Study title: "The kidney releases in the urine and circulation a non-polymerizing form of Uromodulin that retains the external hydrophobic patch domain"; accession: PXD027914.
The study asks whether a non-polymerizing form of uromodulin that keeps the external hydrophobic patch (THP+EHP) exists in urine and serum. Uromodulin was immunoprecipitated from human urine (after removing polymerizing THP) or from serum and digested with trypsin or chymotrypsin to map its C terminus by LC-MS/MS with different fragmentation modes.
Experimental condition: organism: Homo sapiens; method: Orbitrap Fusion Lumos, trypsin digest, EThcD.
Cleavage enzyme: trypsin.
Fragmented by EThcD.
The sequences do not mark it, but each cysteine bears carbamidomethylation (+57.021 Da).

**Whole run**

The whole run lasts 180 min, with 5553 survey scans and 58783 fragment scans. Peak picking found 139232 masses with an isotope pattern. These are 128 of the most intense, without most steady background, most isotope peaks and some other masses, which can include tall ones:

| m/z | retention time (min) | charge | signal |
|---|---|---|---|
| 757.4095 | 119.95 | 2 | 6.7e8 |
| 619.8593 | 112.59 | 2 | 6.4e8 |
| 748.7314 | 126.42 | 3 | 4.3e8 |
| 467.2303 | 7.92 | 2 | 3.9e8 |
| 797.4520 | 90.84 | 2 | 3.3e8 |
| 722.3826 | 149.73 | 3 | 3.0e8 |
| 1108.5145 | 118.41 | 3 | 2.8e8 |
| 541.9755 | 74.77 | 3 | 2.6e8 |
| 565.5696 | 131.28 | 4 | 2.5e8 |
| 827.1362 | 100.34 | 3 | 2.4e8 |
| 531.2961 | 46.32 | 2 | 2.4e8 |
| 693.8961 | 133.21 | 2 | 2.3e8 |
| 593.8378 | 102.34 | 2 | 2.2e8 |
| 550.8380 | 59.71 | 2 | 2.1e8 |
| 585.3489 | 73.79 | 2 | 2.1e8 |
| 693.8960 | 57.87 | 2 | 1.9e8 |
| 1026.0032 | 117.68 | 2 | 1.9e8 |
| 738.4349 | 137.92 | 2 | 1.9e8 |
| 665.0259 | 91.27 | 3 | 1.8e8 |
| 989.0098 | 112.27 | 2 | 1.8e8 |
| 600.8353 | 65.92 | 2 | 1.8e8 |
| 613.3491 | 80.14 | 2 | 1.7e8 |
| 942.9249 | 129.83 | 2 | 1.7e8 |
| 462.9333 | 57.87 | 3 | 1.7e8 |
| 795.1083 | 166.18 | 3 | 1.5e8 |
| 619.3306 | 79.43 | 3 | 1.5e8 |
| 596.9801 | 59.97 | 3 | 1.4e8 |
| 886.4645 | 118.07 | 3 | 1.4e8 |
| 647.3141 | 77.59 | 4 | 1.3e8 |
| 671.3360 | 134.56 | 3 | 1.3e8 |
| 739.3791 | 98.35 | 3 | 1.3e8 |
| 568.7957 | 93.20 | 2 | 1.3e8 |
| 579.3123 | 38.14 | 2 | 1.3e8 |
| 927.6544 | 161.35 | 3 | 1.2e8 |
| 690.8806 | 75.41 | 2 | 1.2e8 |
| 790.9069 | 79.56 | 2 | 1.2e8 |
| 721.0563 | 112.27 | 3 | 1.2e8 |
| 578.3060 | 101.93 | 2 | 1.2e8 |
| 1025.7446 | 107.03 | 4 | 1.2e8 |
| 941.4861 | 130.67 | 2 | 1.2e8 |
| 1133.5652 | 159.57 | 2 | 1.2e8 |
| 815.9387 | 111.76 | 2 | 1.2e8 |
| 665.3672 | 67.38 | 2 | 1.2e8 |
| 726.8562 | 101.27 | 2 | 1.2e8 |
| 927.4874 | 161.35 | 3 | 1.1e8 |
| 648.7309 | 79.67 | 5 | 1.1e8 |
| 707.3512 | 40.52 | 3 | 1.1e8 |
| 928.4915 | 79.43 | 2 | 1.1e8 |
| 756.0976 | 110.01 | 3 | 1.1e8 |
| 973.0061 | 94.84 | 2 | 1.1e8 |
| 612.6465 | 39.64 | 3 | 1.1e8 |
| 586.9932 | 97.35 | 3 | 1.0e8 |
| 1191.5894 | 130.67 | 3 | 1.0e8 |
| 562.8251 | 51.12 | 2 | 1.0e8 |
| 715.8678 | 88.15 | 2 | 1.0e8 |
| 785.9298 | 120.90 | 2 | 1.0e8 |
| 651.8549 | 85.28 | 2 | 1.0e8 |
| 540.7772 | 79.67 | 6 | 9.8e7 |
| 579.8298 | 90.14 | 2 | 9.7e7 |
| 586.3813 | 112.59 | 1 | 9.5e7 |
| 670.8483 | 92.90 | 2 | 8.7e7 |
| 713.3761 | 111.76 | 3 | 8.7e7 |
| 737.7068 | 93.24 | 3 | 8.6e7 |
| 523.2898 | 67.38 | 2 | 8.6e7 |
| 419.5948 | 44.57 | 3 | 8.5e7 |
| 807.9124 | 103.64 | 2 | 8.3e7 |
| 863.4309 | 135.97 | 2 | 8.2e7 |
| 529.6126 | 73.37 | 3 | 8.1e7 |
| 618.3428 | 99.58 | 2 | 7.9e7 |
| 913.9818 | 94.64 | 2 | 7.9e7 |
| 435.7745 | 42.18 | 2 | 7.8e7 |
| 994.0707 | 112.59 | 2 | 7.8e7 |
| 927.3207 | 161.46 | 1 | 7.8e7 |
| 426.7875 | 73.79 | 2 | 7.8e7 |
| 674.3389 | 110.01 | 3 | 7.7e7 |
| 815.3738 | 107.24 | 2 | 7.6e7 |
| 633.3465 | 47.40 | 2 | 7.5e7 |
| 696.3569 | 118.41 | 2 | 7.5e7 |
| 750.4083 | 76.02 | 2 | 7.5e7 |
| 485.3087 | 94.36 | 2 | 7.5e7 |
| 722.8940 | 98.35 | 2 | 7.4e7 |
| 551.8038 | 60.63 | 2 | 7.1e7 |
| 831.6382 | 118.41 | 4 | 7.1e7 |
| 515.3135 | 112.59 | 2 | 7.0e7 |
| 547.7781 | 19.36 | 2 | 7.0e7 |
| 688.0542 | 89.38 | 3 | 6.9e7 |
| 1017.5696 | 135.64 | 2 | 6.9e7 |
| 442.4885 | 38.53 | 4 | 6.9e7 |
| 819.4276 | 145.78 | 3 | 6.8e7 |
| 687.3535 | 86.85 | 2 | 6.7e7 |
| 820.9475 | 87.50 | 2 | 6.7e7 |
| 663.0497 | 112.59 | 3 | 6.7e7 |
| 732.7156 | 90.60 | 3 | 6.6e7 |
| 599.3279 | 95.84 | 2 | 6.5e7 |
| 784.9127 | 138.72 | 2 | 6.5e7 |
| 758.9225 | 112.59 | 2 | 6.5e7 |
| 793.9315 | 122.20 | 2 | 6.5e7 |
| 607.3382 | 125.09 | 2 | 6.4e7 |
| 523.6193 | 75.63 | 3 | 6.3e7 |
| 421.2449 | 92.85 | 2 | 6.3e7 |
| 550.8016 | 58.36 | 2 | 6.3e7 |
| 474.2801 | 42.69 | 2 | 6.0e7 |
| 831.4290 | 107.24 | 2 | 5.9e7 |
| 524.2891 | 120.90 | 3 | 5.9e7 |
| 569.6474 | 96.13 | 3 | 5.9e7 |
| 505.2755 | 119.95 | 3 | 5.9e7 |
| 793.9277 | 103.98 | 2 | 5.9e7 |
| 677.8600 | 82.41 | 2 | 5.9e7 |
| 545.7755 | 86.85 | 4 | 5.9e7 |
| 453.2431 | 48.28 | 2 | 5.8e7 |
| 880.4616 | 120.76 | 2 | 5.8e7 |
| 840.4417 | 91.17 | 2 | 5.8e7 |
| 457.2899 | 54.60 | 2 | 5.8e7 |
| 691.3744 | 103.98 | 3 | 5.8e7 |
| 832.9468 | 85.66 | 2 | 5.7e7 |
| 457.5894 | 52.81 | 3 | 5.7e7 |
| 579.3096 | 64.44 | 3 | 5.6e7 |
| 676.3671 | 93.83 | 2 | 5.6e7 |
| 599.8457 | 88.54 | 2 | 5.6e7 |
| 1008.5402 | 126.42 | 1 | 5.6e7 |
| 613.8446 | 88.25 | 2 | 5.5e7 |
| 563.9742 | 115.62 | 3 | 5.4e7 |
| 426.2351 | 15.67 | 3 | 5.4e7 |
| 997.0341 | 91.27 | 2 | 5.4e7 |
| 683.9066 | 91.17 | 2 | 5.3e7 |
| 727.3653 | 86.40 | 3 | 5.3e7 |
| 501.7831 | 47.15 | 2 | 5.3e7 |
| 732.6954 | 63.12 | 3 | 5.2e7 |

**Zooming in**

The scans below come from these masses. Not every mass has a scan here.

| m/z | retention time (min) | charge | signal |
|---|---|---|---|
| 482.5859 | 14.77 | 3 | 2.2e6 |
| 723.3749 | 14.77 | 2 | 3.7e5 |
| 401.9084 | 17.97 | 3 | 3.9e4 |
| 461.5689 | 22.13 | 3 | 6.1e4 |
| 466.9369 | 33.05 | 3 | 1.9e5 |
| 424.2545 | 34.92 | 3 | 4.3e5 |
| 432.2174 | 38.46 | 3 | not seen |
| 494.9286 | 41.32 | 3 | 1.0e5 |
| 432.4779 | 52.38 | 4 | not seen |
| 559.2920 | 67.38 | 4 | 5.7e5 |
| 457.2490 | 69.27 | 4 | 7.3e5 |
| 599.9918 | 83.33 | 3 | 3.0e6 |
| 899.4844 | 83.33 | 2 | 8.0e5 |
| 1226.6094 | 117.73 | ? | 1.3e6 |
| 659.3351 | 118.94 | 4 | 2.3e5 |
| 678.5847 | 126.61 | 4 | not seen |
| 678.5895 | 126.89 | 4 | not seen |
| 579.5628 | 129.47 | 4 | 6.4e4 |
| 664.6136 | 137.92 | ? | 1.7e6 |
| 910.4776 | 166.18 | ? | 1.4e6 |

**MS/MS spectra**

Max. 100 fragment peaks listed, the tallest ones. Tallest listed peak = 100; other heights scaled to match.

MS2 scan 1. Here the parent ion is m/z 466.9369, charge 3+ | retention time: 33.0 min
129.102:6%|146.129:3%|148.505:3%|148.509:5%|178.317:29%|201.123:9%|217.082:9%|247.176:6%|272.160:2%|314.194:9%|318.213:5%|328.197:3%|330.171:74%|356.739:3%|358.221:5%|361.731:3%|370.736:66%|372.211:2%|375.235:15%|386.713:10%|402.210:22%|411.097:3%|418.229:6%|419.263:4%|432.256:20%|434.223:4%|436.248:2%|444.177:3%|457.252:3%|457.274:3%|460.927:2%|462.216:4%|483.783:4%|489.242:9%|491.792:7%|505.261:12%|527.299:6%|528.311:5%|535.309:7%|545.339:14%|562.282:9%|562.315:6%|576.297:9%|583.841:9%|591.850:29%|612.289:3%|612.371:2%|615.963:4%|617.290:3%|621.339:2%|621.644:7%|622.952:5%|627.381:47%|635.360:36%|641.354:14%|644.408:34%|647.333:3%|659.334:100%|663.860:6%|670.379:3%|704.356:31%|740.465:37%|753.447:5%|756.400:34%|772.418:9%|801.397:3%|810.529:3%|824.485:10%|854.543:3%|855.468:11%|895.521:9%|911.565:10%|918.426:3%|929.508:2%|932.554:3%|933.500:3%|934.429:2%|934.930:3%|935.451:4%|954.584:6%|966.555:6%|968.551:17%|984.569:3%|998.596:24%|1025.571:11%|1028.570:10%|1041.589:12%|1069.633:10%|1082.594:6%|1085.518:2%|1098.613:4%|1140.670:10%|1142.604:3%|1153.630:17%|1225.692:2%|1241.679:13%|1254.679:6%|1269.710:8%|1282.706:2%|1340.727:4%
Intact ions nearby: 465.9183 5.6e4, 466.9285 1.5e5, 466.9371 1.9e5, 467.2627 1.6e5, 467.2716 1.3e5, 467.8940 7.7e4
Call: KTAGGIVLPGSAAEK
Estimated confidence: firm, 99%
Fragment ions: y1-H2O+ 129.102 | c1+ 146.129 | c2+ 247.176 | b7++ 314.194 | c3+ 318.213 | y7++ 330.171 | b8-H2O++ 361.731 | b8++ 370.736 | c4+ 375.235 | y8++ 386.713 | z4+ 402.210 | y4+ 418.229 | b9++ 419.263 | c5+ 432.256 | y9++ 436.248 | precursor-H2O+++ 460.927 | y10-H2O++ 483.783 | z5+ 489.242 | y5+ 505.261 | b6+ 528.311 | c6+ 545.339 | y6+ 562.282 | b7+ 627.381 | c14++ 635.360 | c7+ 644.408 | y7+ 659.334 | b8+ 740.465 | z8+ 756.400 | y8+ 772.418 | c9+ 854.543 | z9+ 855.468 | c10+ 911.565 | y10-H2O+ 966.555 | z10+ 968.551 | y10+ 984.569 | c11+ 998.596 | z11+ 1025.571 | y11+ 1041.589 | c12+ 1069.633 | z12+ 1082.594 | y12+ 1098.613 | c13+ 1140.670 | z13+ 1153.630 | z14+ 1254.679 | c14+ 1269.710

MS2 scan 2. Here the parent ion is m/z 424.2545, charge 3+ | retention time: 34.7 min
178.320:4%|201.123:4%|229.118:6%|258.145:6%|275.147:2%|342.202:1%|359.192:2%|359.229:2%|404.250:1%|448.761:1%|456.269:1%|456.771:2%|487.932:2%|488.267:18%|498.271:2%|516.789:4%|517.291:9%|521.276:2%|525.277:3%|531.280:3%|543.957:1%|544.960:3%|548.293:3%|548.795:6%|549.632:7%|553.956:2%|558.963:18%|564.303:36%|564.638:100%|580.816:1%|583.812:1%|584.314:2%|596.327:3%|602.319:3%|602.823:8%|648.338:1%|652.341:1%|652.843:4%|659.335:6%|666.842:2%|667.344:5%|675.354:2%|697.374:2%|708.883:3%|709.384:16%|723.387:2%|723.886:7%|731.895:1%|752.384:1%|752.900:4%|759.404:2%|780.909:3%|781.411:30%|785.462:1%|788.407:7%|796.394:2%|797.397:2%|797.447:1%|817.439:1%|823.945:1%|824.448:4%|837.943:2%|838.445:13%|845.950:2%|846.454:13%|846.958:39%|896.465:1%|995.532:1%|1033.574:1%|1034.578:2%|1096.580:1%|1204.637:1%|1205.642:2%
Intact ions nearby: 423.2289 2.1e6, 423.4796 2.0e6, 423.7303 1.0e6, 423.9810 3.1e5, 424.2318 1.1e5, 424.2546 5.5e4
Call: LREQIGALAATK
Estimated confidence: tentative, 60%
Fragment ions: c7+ 785.462

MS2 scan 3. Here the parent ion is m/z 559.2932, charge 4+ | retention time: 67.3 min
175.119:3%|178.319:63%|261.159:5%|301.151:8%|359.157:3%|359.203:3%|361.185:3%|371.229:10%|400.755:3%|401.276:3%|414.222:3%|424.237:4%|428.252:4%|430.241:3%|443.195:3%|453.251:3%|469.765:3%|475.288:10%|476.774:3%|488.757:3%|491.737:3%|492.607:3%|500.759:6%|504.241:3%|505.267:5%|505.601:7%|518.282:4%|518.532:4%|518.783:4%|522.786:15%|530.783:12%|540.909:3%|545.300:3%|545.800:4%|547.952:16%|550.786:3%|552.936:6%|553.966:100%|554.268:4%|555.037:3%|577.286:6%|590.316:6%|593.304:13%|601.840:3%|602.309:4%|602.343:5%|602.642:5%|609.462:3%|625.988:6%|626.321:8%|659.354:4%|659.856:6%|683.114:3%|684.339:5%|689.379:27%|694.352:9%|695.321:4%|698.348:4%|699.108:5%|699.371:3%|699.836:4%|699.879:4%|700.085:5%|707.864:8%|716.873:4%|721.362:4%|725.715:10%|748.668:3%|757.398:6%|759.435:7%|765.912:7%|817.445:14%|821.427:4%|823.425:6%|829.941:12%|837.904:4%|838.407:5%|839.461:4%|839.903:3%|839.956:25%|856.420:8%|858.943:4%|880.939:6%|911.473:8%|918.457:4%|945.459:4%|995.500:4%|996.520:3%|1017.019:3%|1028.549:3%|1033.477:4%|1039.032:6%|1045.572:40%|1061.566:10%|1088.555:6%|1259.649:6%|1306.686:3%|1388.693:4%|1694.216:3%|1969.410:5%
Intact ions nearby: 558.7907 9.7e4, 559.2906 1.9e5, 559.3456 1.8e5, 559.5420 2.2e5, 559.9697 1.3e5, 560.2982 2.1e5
Call: TKVEDTRELLDNVQYAPSR
Estimated confidence: firm, 99%
Fragment ions: y1+ 175.119 | y3+ 359.203 | y6++ 361.185 | z4+ 414.222 | c7++ 424.237 | y4+ 430.241 | c4+ 475.288 | c8++ 488.757 | b13+++ 505.267 | b13+++ 13C 505.601 | c9++ 545.300 | c9++ 13C 545.800 | b14+++ 547.952 | precursor-NH3++++ 555.037 | z5+ 577.286 | c5+ 590.316 | y5+ 593.304 | c10++ 601.840 | b15+++ 602.309 | b15+++ 13C 602.642 | b16+++ 625.988 | b16+++ 13C 626.321 | c11++ 659.354 | c11++ 13C 659.856 | y12-NH3++ 694.352 | b12++ 707.864 | y6+ 721.362 | b13++ 757.398 | c13++ 765.912 | b14++ 821.427 | z14++ 823.425 | c14++ 829.941 | z15++ 880.939 | c15++ 911.473 | z8+ 918.457 | z16++ 945.459 | z9+ 1033.477 | c18++ 1039.032 | z11+ 1259.649 | z12+ 1388.693

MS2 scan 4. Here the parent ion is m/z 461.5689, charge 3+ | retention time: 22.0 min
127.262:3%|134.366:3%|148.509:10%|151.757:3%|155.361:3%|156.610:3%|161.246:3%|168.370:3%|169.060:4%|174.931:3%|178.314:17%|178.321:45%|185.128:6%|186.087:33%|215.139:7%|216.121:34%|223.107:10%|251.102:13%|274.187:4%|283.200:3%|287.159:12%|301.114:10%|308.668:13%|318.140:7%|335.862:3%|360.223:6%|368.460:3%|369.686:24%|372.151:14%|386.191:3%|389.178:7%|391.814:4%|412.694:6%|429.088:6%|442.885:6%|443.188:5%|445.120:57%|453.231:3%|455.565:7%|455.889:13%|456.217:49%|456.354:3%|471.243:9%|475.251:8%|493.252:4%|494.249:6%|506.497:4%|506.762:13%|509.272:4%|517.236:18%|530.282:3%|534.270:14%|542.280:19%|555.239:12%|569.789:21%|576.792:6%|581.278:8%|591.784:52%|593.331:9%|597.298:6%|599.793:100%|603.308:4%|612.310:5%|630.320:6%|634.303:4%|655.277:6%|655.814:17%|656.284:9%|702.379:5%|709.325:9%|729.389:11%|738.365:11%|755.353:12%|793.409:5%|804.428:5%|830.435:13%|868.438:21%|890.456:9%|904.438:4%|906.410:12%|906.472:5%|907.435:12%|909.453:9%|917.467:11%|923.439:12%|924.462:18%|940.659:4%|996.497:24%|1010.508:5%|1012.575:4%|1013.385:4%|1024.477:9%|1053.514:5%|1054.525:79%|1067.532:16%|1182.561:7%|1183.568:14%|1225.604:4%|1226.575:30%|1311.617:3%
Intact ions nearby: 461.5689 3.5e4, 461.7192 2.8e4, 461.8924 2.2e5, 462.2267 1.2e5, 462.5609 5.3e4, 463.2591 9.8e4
Call: VDKDQVTSYTAR
Estimated confidence: good, 90%
Fragment ions: c3+ 360.223 | precursor-H2O+++ 455.565 | precursor-NH3+++ 455.889 | c4+ 475.251 | z4+ 494.249 | z10++ 576.792 | z5+ 581.278 | y5+ 597.298 | c5+ 603.308 | z11++ 634.303 | c6+ 702.379 | c8+ 890.456 | z8+ 909.453 | z9+ 1024.477 | c9+ 1053.514 | c11+ 1225.604

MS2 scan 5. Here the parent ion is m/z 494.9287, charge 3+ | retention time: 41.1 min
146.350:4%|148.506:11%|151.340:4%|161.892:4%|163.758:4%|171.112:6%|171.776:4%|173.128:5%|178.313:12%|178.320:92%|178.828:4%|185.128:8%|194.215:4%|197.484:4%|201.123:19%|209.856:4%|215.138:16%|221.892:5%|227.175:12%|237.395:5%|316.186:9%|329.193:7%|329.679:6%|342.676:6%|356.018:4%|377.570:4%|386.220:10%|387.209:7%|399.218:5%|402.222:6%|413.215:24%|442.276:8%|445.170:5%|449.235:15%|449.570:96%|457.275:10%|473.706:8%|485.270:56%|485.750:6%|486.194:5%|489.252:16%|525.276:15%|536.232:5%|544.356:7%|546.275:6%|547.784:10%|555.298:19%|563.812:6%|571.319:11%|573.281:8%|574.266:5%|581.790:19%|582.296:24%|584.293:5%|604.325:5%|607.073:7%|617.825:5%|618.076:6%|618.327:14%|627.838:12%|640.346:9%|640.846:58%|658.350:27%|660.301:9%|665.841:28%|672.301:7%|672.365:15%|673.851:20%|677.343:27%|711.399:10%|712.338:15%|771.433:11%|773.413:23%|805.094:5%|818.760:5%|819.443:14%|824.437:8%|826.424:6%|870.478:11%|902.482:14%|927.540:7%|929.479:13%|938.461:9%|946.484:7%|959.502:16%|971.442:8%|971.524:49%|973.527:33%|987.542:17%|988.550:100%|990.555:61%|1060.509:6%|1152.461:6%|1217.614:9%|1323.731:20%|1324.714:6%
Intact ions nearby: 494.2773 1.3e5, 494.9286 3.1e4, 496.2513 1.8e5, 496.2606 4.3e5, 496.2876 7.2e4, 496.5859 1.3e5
Call: LHEQGFISNPVNK
Estimated confidence: firm, 99%
Fragment ions: y6++ 329.679 | y7++ 386.220 | b7++ 413.215 | y4+ 457.275 | precursor-NH3+++ 489.252 | c4+ 525.276 | z5+ 555.298 | y5+ 571.319 | c5+ 582.296 | y6+ 658.350 | c12++ 677.343 | b6+ 712.338 | y7+ 771.433 | z8+ 902.482 | c8+ 929.479 | z9+ 959.502 | z11+H+ 1217.614

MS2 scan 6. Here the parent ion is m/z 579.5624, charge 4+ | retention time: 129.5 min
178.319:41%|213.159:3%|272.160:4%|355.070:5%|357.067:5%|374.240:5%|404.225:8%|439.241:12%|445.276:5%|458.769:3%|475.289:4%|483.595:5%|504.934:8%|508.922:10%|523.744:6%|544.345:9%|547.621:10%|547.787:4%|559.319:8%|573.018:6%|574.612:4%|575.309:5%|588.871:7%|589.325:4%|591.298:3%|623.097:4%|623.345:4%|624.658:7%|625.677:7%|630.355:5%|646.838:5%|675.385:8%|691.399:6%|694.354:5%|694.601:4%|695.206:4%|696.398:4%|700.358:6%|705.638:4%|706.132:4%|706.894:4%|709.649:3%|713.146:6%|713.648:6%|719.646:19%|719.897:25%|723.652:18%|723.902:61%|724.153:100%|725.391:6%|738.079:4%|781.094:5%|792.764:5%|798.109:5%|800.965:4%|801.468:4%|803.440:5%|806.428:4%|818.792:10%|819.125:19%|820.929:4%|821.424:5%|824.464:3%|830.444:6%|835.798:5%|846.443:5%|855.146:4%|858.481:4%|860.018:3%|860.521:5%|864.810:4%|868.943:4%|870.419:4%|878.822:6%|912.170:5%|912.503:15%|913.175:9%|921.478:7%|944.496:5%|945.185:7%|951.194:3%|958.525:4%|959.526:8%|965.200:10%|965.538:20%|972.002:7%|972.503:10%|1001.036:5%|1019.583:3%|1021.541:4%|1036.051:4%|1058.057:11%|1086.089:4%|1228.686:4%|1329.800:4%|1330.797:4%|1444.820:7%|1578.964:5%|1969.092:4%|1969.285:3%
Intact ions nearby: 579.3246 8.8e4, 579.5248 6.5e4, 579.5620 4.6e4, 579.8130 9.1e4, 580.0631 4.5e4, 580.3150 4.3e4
Call: EKVTFSHCVPTILQMVLNAK
Estimated confidence: good, 90%
Fragment ions: c3+ 374.240 | y4+ 445.276 | y8++ 458.769 | c4+ 475.289 | b13+++ 504.934 | y5+ 544.345 | b14+++ 547.621 | precursor-NH3++++ 575.309 | b15+++ 591.298 | y6+ 675.385 | b12++ 700.358 | y7+ 803.440 | b14++ 820.929 | b14++ 13C 821.424 | c7+ 846.443 | z16++ 921.478 | c16++ 944.496 | z17++ 972.002 | z17++ 13C 972.503 | c17++ 1001.036 | z18++ 1021.541 | c18++ 1058.057

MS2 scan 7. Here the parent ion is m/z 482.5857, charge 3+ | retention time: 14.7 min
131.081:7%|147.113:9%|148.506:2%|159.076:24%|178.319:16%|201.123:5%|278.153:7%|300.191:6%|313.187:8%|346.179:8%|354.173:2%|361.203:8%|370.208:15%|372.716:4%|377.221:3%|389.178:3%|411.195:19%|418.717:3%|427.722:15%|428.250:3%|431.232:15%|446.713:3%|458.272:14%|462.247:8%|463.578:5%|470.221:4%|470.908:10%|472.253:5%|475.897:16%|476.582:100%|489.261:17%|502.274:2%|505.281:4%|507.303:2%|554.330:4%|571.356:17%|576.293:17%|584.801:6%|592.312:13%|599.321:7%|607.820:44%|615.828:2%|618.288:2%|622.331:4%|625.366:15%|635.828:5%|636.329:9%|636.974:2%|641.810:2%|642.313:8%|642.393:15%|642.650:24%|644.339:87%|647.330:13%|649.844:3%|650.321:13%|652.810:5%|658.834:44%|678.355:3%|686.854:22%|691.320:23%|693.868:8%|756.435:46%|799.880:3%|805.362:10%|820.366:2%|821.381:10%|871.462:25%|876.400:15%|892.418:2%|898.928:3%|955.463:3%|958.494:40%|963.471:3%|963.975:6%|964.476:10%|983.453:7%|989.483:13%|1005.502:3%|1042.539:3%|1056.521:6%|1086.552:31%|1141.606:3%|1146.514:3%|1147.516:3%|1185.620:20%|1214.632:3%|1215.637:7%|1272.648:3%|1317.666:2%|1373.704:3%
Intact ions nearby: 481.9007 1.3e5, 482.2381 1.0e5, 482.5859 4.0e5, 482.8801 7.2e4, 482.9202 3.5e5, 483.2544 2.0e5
Call: GTGKPLANDSQVMK
Estimated confidence: firm, 99%
Fragment ions: a2+ 131.081 | y1+ 147.113 | b2+ 159.076 | y2+ 278.153 | b7++ 313.187 | y6++ 354.173 | z3+ 361.203 | b8++ 370.208 | y3+ 377.221 | y7++ 411.195 | b9-H2O++ 418.717 | b9++ 427.722 | y8++ 446.713 | c5+ 458.272 | y13+++ 463.578 | precursor-H2O+++ 476.582 | z4+ 489.261 | y4+ 505.281 | b6+ 554.330 | c6+ 571.356 | z5+ 576.293 | b12++ 584.801 | y5+ 592.312 | z11++ 607.820 | y11++ 615.828 | b7+ 625.366 | y12-NH3++ 635.828 | z12++ 636.329 | b13-NH3++ 641.810 | c7+ 642.393 | y12++ 644.339 | b13++ 650.321 | c13++ 658.834 | z13++ 686.854 | z6+ 691.320 | c8+ 756.435 | z7+ 805.362 | y7+ 821.381 | c9+ 871.462 | z8+ 876.400 | y8+ 892.418 | c10+ 958.494 | z9+ 989.483 | y9+ 1005.502 | c11+ 1086.552 | c12+ 1185.620 | z11+ 1214.632 | z11+H+ 1215.637 | z13+H+ 1373.704

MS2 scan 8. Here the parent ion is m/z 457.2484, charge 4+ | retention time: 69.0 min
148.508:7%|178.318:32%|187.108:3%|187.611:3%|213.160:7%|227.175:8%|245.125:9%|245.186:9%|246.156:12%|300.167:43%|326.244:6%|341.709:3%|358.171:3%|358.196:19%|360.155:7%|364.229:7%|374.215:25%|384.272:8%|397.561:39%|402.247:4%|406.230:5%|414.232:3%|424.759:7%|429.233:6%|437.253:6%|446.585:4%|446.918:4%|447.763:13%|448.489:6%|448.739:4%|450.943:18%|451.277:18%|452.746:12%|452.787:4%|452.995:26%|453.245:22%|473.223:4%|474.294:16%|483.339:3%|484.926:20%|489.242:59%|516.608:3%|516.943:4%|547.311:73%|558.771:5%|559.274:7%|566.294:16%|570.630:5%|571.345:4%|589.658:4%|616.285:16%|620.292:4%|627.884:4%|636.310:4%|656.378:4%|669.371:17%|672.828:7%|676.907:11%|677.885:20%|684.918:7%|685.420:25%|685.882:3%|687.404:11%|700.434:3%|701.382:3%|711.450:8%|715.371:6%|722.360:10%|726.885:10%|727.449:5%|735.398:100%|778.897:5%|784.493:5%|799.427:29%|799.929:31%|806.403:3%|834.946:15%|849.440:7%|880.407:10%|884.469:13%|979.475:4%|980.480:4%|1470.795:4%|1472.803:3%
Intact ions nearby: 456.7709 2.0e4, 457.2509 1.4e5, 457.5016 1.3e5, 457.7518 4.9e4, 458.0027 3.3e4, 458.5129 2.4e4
Call: IRPVIDHVYPFDQAR
Estimated confidence: firm, 99%
Fragment ions: y3++ 187.611 | int(VI) 213.160 | y4++ 245.125 | y2+ 246.156 | z3+ 358.196 | int(PFD) 360.155 | y3+ 374.215 | c3+ 384.272 | b10+++ 397.561 | c7++ 424.759 | b11+++ 446.585 | b11+++ 13C 446.918 | precursor-H2O++++ 452.746 | precursor-NH3++++ 452.995 | precursor-NH3++++ 13C 453.245 | z4+ 473.223 | c8++ 474.294 | c4+ 483.339 | b12+++ 484.926 | y4+ 489.242 | b9++ 547.311 | z9++ 558.771 | z9++ 13C 559.274 | z14+++ 566.294 | z10++ 616.285 | z5+ 620.292 | y5+ 636.310 | b11++ 669.371 | z11++ 672.828 | c11++ 677.885 | c6+ 711.450 | z12++ 722.360 | b12++ 726.885 | c12++ 735.398 | y13++ 778.897 | c13++ 799.427 | c13++ 13C 799.929 | c14++ 834.946 | z7+ 880.407 | z8+ 979.475 | z8+H+ 980.480

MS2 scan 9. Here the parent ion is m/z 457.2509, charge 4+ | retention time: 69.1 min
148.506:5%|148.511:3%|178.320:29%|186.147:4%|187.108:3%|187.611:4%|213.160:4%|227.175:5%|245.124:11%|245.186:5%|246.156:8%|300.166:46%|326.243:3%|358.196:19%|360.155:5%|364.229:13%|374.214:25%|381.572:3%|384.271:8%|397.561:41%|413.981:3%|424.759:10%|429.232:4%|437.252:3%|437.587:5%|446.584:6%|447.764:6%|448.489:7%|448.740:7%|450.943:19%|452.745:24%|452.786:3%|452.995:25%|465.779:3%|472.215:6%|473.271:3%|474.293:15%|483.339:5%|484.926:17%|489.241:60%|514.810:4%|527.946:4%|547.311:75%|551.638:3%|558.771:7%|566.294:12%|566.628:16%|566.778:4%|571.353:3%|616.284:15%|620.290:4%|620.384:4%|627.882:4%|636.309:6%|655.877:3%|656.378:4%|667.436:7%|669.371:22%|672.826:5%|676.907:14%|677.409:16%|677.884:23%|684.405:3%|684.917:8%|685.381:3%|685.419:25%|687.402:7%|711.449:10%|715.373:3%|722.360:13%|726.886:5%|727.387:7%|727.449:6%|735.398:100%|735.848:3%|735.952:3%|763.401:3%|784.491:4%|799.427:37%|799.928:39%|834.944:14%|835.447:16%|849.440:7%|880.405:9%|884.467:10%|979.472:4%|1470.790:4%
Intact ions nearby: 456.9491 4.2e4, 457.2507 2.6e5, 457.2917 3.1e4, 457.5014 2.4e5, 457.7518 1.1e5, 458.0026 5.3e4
The same precursor as scan 8 and at about the same time. The peaks in common include that scan's z5+, z7+, z8+, z9++, z10++, z11++, z12++ and z14+++.
Call: IRPVIDHVYPFDQAR
Estimated confidence: firm, 99%
Fragment ions: y3++ 187.611 | int(VI) 213.160 | y4++ 245.124 | y2+ 246.156 | z3+ 358.196 | int(PFD) 360.155 | y3+ 374.214 | c3+ 384.271 | b10+++ 397.561 | c7++ 424.759 | b11+++ 446.584 | precursor-H2O++++ 452.745 | precursor-NH3++++ 452.995 | b8++ 465.779 | y4-NH3+ 472.215 | c8++ 474.293 | c4+ 483.339 | b12+++ 484.926 | y4+ 489.241 | b9++ 547.311 | z9++ 558.771 | z14+++ 566.294 | z14+++ 13C 566.628 | y9++ 566.778 | z10++ 616.284 | z5+ 620.290 | y5+ 636.309 | b11++ 669.371 | z11++ 672.826 | c11++ 677.884 | c6+ 711.449 | z12++ 722.360 | b12++ 726.886 | b12++ 13C 727.387 | c12++ 735.398 | c13++ 799.427 | c13++ 13C 799.928 | c14++ 834.944 | c14++ 13C 835.447 | z7+ 880.405 | z8+ 979.472

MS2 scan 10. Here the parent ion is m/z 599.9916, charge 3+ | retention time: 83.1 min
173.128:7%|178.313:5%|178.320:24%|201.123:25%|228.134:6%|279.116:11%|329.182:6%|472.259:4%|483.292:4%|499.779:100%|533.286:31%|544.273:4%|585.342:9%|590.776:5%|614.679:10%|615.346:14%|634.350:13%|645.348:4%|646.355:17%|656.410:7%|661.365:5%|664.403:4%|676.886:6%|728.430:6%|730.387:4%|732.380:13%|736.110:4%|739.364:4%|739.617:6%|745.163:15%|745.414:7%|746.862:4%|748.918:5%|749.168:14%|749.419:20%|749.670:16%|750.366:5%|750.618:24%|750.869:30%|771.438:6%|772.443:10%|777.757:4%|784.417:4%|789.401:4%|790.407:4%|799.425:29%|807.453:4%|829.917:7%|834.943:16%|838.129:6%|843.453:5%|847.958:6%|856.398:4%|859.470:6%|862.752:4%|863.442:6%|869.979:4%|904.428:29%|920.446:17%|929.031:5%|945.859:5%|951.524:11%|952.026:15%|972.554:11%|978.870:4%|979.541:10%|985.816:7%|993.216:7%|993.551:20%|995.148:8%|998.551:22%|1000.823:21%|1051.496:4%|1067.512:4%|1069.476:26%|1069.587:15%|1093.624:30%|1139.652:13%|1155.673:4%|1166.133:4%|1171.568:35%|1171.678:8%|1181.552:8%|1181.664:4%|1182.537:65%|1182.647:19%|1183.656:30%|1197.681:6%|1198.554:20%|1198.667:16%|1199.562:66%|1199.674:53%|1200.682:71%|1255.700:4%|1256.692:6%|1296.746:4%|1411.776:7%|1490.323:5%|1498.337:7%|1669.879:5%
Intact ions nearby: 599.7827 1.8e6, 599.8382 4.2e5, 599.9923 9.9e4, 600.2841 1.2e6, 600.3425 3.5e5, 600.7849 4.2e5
Call: SLPNDALIDIKVDEQK
Estimated confidence: firm, 99%
Fragment ions: a2+ 173.128 | b2+ 201.123 | y14+++ 533.286 | c5+ 544.273 | z6+ 730.387 | y14++ 799.425 | c15++ 834.943 | z15++ 847.958 | c10+ 1069.587 | y10-NH3+ 1183.656 | c11+ 1197.681 | y10+ 1200.682 | z11+ 1255.700 | c12+ 1296.746 | c13+ 1411.776
Probable co-eluting peptide: NILMIGPTGVGK/2 at m/z 600.34, with b2+ 228.134 | b4+ 472.259 | b5+ 585.342 | y7+ 615.346 | y8+ 728.430 | y9+ 859.470 | y10+ 972.554

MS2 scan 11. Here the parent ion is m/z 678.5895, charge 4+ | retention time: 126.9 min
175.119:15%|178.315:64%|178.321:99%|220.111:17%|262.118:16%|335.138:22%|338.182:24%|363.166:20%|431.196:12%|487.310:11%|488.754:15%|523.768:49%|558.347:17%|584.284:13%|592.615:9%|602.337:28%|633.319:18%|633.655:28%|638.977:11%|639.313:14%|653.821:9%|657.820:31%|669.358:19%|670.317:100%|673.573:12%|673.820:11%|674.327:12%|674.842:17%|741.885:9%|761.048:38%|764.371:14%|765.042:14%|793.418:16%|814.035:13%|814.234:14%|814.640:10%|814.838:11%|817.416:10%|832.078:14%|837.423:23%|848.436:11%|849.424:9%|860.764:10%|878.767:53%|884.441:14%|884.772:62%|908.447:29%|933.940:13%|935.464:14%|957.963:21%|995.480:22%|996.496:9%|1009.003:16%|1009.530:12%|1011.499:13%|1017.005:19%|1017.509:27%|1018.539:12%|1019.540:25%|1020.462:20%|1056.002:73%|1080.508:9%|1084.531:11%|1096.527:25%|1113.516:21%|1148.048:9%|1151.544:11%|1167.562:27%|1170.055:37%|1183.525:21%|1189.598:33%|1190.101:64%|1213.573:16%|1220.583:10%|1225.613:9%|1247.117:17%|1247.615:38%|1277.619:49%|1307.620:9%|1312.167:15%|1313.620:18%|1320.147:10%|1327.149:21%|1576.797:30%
Call: MADLPFVGSDVLGSAVCMDKDISKR
Estimated confidence: firm, 99%
Fragment ions: y1+ 175.119 | c2+ 220.111 | c3+ 335.138 | b4+ 431.196 | z4+ 487.310 | z8++ 488.754 | z5+ 602.337 | z11++ 653.821 | y21+++ 761.048 | c8+ 848.436 | y24+++ 860.764 | c9+ 935.464 | c20++ 1056.002 | z20++ 1084.531 | c21++ 1113.516 | c22++ 1170.055 | z22++ 1189.598 | z22++ 13C 1190.101 | c23++ 1213.573 | z23++ 1247.117 | z23++ 13C 1247.615 | c24++ 1277.619 | c16+ 1576.797

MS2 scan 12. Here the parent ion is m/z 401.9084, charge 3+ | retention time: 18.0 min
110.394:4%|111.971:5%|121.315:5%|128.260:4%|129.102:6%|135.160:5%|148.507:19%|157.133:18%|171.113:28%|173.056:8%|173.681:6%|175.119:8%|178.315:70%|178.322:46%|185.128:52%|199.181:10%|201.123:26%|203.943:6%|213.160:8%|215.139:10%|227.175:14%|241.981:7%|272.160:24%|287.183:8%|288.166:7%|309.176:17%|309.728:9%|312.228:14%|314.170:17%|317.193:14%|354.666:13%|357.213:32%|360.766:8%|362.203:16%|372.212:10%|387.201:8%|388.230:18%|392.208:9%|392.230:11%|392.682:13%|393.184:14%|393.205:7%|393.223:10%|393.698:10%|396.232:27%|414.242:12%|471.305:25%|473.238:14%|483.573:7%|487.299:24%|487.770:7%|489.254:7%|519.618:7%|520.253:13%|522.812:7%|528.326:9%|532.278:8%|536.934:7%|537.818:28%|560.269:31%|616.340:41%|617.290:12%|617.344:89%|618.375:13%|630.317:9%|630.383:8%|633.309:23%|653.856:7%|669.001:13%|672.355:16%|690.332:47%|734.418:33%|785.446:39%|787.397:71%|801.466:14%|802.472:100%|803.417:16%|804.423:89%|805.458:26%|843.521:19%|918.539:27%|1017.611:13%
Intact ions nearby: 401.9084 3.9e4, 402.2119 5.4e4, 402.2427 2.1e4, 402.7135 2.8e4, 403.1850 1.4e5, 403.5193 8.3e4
Call: KSEKPFALVGK
Estimated confidence: good, 90%
Fragment ions: y1-H2O+ 129.102 | z3+ 287.183 | c3+ 362.203 | precursor-NH3+++ 396.232 | z5+ 471.305 | c10++ 537.818 | z6+ 618.375 | c6+ 734.418 | c7+ 805.458 | z8+ 843.521 | c8+ 918.539 | c9+ 1017.611

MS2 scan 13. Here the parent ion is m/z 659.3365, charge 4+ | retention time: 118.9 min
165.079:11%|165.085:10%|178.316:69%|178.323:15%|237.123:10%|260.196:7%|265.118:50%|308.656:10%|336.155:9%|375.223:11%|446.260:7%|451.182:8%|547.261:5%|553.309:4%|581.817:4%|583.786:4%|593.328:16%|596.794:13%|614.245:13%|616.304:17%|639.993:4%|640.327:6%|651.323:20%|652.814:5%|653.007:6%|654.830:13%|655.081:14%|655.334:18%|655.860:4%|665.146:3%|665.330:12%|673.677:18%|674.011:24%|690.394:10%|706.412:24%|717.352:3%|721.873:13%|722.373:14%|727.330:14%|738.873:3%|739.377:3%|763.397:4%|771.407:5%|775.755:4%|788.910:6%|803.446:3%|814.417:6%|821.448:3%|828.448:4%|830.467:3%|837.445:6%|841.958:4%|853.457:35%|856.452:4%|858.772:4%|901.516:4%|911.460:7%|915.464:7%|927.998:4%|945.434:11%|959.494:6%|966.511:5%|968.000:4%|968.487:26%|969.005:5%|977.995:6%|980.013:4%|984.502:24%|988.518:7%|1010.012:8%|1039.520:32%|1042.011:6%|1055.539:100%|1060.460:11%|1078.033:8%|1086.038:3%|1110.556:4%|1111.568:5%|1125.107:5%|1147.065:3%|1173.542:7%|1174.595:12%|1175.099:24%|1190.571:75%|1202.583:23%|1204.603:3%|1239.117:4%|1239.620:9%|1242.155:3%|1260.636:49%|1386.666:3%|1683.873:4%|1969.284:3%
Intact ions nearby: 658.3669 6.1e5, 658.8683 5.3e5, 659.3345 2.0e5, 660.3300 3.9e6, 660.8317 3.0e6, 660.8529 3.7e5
Call: DLVHAEEADLVIFNHTLTPSQER
Estimated confidence: firm, 99%
Fragment ions: y5++ 308.656 | b10++ 547.261 | c5+ 553.309 | z10++ 583.786 | b11++ 596.794 | y5+ 616.304 | b17+++ 639.993 | b17+++ 13C 640.327 | precursor-H2O++++ 654.830 | precursor-NH3++++ 655.081 | precursor-NH3++++ 13C 655.334 | b6+ 665.330 | b18+++ 673.677 | b18+++ 13C 674.011 | y6+ 717.352 | y12++ 721.873 | y12++ 13C 722.373 | z13++ 763.397 | y13++ 771.407 | z7+ 814.417 | c16++ 911.460 | z8+ 915.464 | b17++ 959.494 | c17++ 968.000 | b18++ 1010.012 | z18++ 1042.011 | c21++ 1174.595 | c21++ 13C 1175.099 | c22++ 1239.117 | c22++ 13C 1239.620
Probable co-eluting peptide: TYADYLFADLK/2 at m/z 660.33, with y2+ 260.196 | b2+ 265.118 | b3+ 336.155 | y3+ 375.223 | y4+ 446.260 | b4+ 451.182 | y5+ 593.328 | b5+ 614.245 | y6+ 706.412 | b6+ 727.330 | b8+ 945.434 | y8+ 984.502 | y9+ 1055.539 | b9+ 1060.460 | b10+ 1173.542

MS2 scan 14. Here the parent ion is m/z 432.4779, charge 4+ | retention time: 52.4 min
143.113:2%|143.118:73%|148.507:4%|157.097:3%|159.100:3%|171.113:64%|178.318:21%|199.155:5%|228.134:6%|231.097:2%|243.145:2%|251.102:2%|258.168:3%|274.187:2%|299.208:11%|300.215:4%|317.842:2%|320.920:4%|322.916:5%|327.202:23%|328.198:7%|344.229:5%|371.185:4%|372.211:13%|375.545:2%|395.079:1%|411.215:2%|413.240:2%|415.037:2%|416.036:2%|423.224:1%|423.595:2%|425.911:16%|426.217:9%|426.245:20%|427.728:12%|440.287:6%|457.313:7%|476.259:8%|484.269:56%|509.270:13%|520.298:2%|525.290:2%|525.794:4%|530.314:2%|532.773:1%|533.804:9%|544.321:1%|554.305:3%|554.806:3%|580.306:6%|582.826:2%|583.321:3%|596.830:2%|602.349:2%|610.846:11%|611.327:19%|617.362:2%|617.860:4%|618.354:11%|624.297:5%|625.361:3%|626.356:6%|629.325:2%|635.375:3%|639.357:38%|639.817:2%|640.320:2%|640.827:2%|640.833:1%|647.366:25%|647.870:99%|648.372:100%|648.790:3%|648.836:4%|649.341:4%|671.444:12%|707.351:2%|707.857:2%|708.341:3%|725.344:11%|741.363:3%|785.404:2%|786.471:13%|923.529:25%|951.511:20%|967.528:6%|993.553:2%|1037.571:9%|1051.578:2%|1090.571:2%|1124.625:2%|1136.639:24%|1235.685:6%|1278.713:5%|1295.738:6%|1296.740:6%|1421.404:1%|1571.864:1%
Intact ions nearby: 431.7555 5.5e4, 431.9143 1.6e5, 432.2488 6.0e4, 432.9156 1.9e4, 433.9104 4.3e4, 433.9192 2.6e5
Call: no peptide assigned
Several fragments fit a peptide of similar m/z: GIGVLITDHNVR/3 at m/z 431.91, with b2+ 171.113 | b3+ 228.134 | y2+ 274.187 | b4+ 327.202 | b5+ 440.287 | y4+ 525.290 | y5+ 640.320 | y6+ 741.363 | y8+ 967.528

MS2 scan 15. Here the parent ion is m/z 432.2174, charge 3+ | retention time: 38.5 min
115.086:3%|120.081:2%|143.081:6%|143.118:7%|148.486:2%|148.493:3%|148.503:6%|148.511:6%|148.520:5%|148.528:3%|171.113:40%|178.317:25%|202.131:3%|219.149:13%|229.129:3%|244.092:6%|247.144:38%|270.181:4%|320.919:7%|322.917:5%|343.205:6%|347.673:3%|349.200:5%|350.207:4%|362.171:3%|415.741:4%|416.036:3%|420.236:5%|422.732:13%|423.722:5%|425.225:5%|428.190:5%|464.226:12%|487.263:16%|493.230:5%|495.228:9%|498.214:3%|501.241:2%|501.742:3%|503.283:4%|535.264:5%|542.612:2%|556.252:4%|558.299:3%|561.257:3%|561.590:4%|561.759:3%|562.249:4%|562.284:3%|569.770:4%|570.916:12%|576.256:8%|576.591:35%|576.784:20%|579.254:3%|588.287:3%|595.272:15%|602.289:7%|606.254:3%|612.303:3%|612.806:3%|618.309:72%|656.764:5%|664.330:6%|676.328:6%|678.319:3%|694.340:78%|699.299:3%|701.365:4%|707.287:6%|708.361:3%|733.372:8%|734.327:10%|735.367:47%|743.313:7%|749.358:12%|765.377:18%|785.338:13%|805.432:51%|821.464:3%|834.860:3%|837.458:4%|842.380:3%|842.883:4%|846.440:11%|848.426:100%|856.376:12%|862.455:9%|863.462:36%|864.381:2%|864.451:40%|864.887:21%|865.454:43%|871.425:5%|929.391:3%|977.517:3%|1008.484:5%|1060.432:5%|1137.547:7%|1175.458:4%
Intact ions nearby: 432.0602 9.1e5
Call: AAGAHYLLYCR
Estimated confidence: good, 90%
Fragment ions: a2+ 115.086 | b2+ 143.081 | c5+ 425.225 | y3+ 498.214 | y9++ 576.784 | c6+ 588.287 | z4+ 595.272 | y10++ 612.303 | y10++ 13C 612.806 | z5+ 708.361 | z6+ 871.425 | c9+ 977.517 | z7+ 1008.484 | c10+ 1137.547

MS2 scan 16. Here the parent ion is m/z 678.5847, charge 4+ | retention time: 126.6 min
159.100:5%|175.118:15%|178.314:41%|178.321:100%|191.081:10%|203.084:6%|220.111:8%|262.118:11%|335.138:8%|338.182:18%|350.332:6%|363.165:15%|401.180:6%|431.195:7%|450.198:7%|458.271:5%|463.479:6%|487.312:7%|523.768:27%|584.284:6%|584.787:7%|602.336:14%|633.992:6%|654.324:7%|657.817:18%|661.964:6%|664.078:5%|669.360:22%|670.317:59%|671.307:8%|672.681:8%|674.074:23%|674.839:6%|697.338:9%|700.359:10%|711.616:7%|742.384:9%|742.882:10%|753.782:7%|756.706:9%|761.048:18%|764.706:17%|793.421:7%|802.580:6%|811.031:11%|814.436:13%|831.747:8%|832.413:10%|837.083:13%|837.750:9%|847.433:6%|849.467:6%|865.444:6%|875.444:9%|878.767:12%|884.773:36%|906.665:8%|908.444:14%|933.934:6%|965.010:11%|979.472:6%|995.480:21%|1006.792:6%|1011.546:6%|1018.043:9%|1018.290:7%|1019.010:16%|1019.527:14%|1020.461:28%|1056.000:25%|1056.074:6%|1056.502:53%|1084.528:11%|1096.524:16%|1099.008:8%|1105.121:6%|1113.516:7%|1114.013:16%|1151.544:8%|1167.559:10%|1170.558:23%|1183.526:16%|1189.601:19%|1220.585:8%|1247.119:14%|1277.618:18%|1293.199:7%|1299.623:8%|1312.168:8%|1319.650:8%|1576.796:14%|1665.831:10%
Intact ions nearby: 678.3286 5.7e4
Same precursor as scan 11 and at about the same time. The peaks in common include scan 11's c24++, y1+, y21+++, z4+, z5+, z20++, z22++ and z23++.
Call: MADLPFVGSDVLGSAVCMDKDISKR
Estimated confidence: good, 90%
Fragment ions: z1+ 159.100 | y1+ 175.118 | b2+ 203.084 | c2+ 220.111 | c3+ 335.138 | b4+ 431.195 | z4+ 487.312 | z5+ 602.336 | precursor-H2O++++ 674.074 | z12++ 697.338 | y21+++ 761.048 | z23+++ 831.747 | y23+++ 837.083 | y19++ 1019.010 | c20++ 1056.000 | c20++ 13C 1056.502 | z20++ 1084.528 | c21++ 1113.516 | c21++ 13C 1114.013 | z22++ 1189.601 | z23++ 1247.119 | c24++ 1277.618 | c13+ 1319.650 | c16+ 1576.796

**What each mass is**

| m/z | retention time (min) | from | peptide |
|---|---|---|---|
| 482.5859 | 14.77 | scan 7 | GTGKPLANDSQVMK |
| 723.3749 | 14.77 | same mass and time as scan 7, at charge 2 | GTGKPLANDSQVMK |
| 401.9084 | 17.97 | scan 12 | KSEKPFALVGK |
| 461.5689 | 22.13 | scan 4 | VDKDQVTSYTAR |
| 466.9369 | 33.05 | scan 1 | KTAGGIVLPGSAAEK |
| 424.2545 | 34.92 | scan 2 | LREQIGALAATK (uncertain) |
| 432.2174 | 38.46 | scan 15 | AAGAHYLLYCR |
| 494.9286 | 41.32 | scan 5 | LHEQGFISNPVNK |
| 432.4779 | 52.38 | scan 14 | unknown |
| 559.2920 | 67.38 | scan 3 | TKVEDTRELLDNVQYAPSR |
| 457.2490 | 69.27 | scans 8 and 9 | IRPVIDHVYPFDQAR |
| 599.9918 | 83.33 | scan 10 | SLPNDALIDIKVDEQK |
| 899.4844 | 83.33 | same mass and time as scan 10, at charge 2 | SLPNDALIDIKVDEQK |
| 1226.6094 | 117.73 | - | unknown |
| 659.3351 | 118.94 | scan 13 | DLVHAEEADLVIFNHTLTPSQER |
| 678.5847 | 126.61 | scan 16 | MADLPFVGSDVLGSAVCMDKDISKR |
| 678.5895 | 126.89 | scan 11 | MADLPFVGSDVLGSAVCMDKDISKR |
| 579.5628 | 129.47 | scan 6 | EKVTFSHCVPTILQMVLNAK |
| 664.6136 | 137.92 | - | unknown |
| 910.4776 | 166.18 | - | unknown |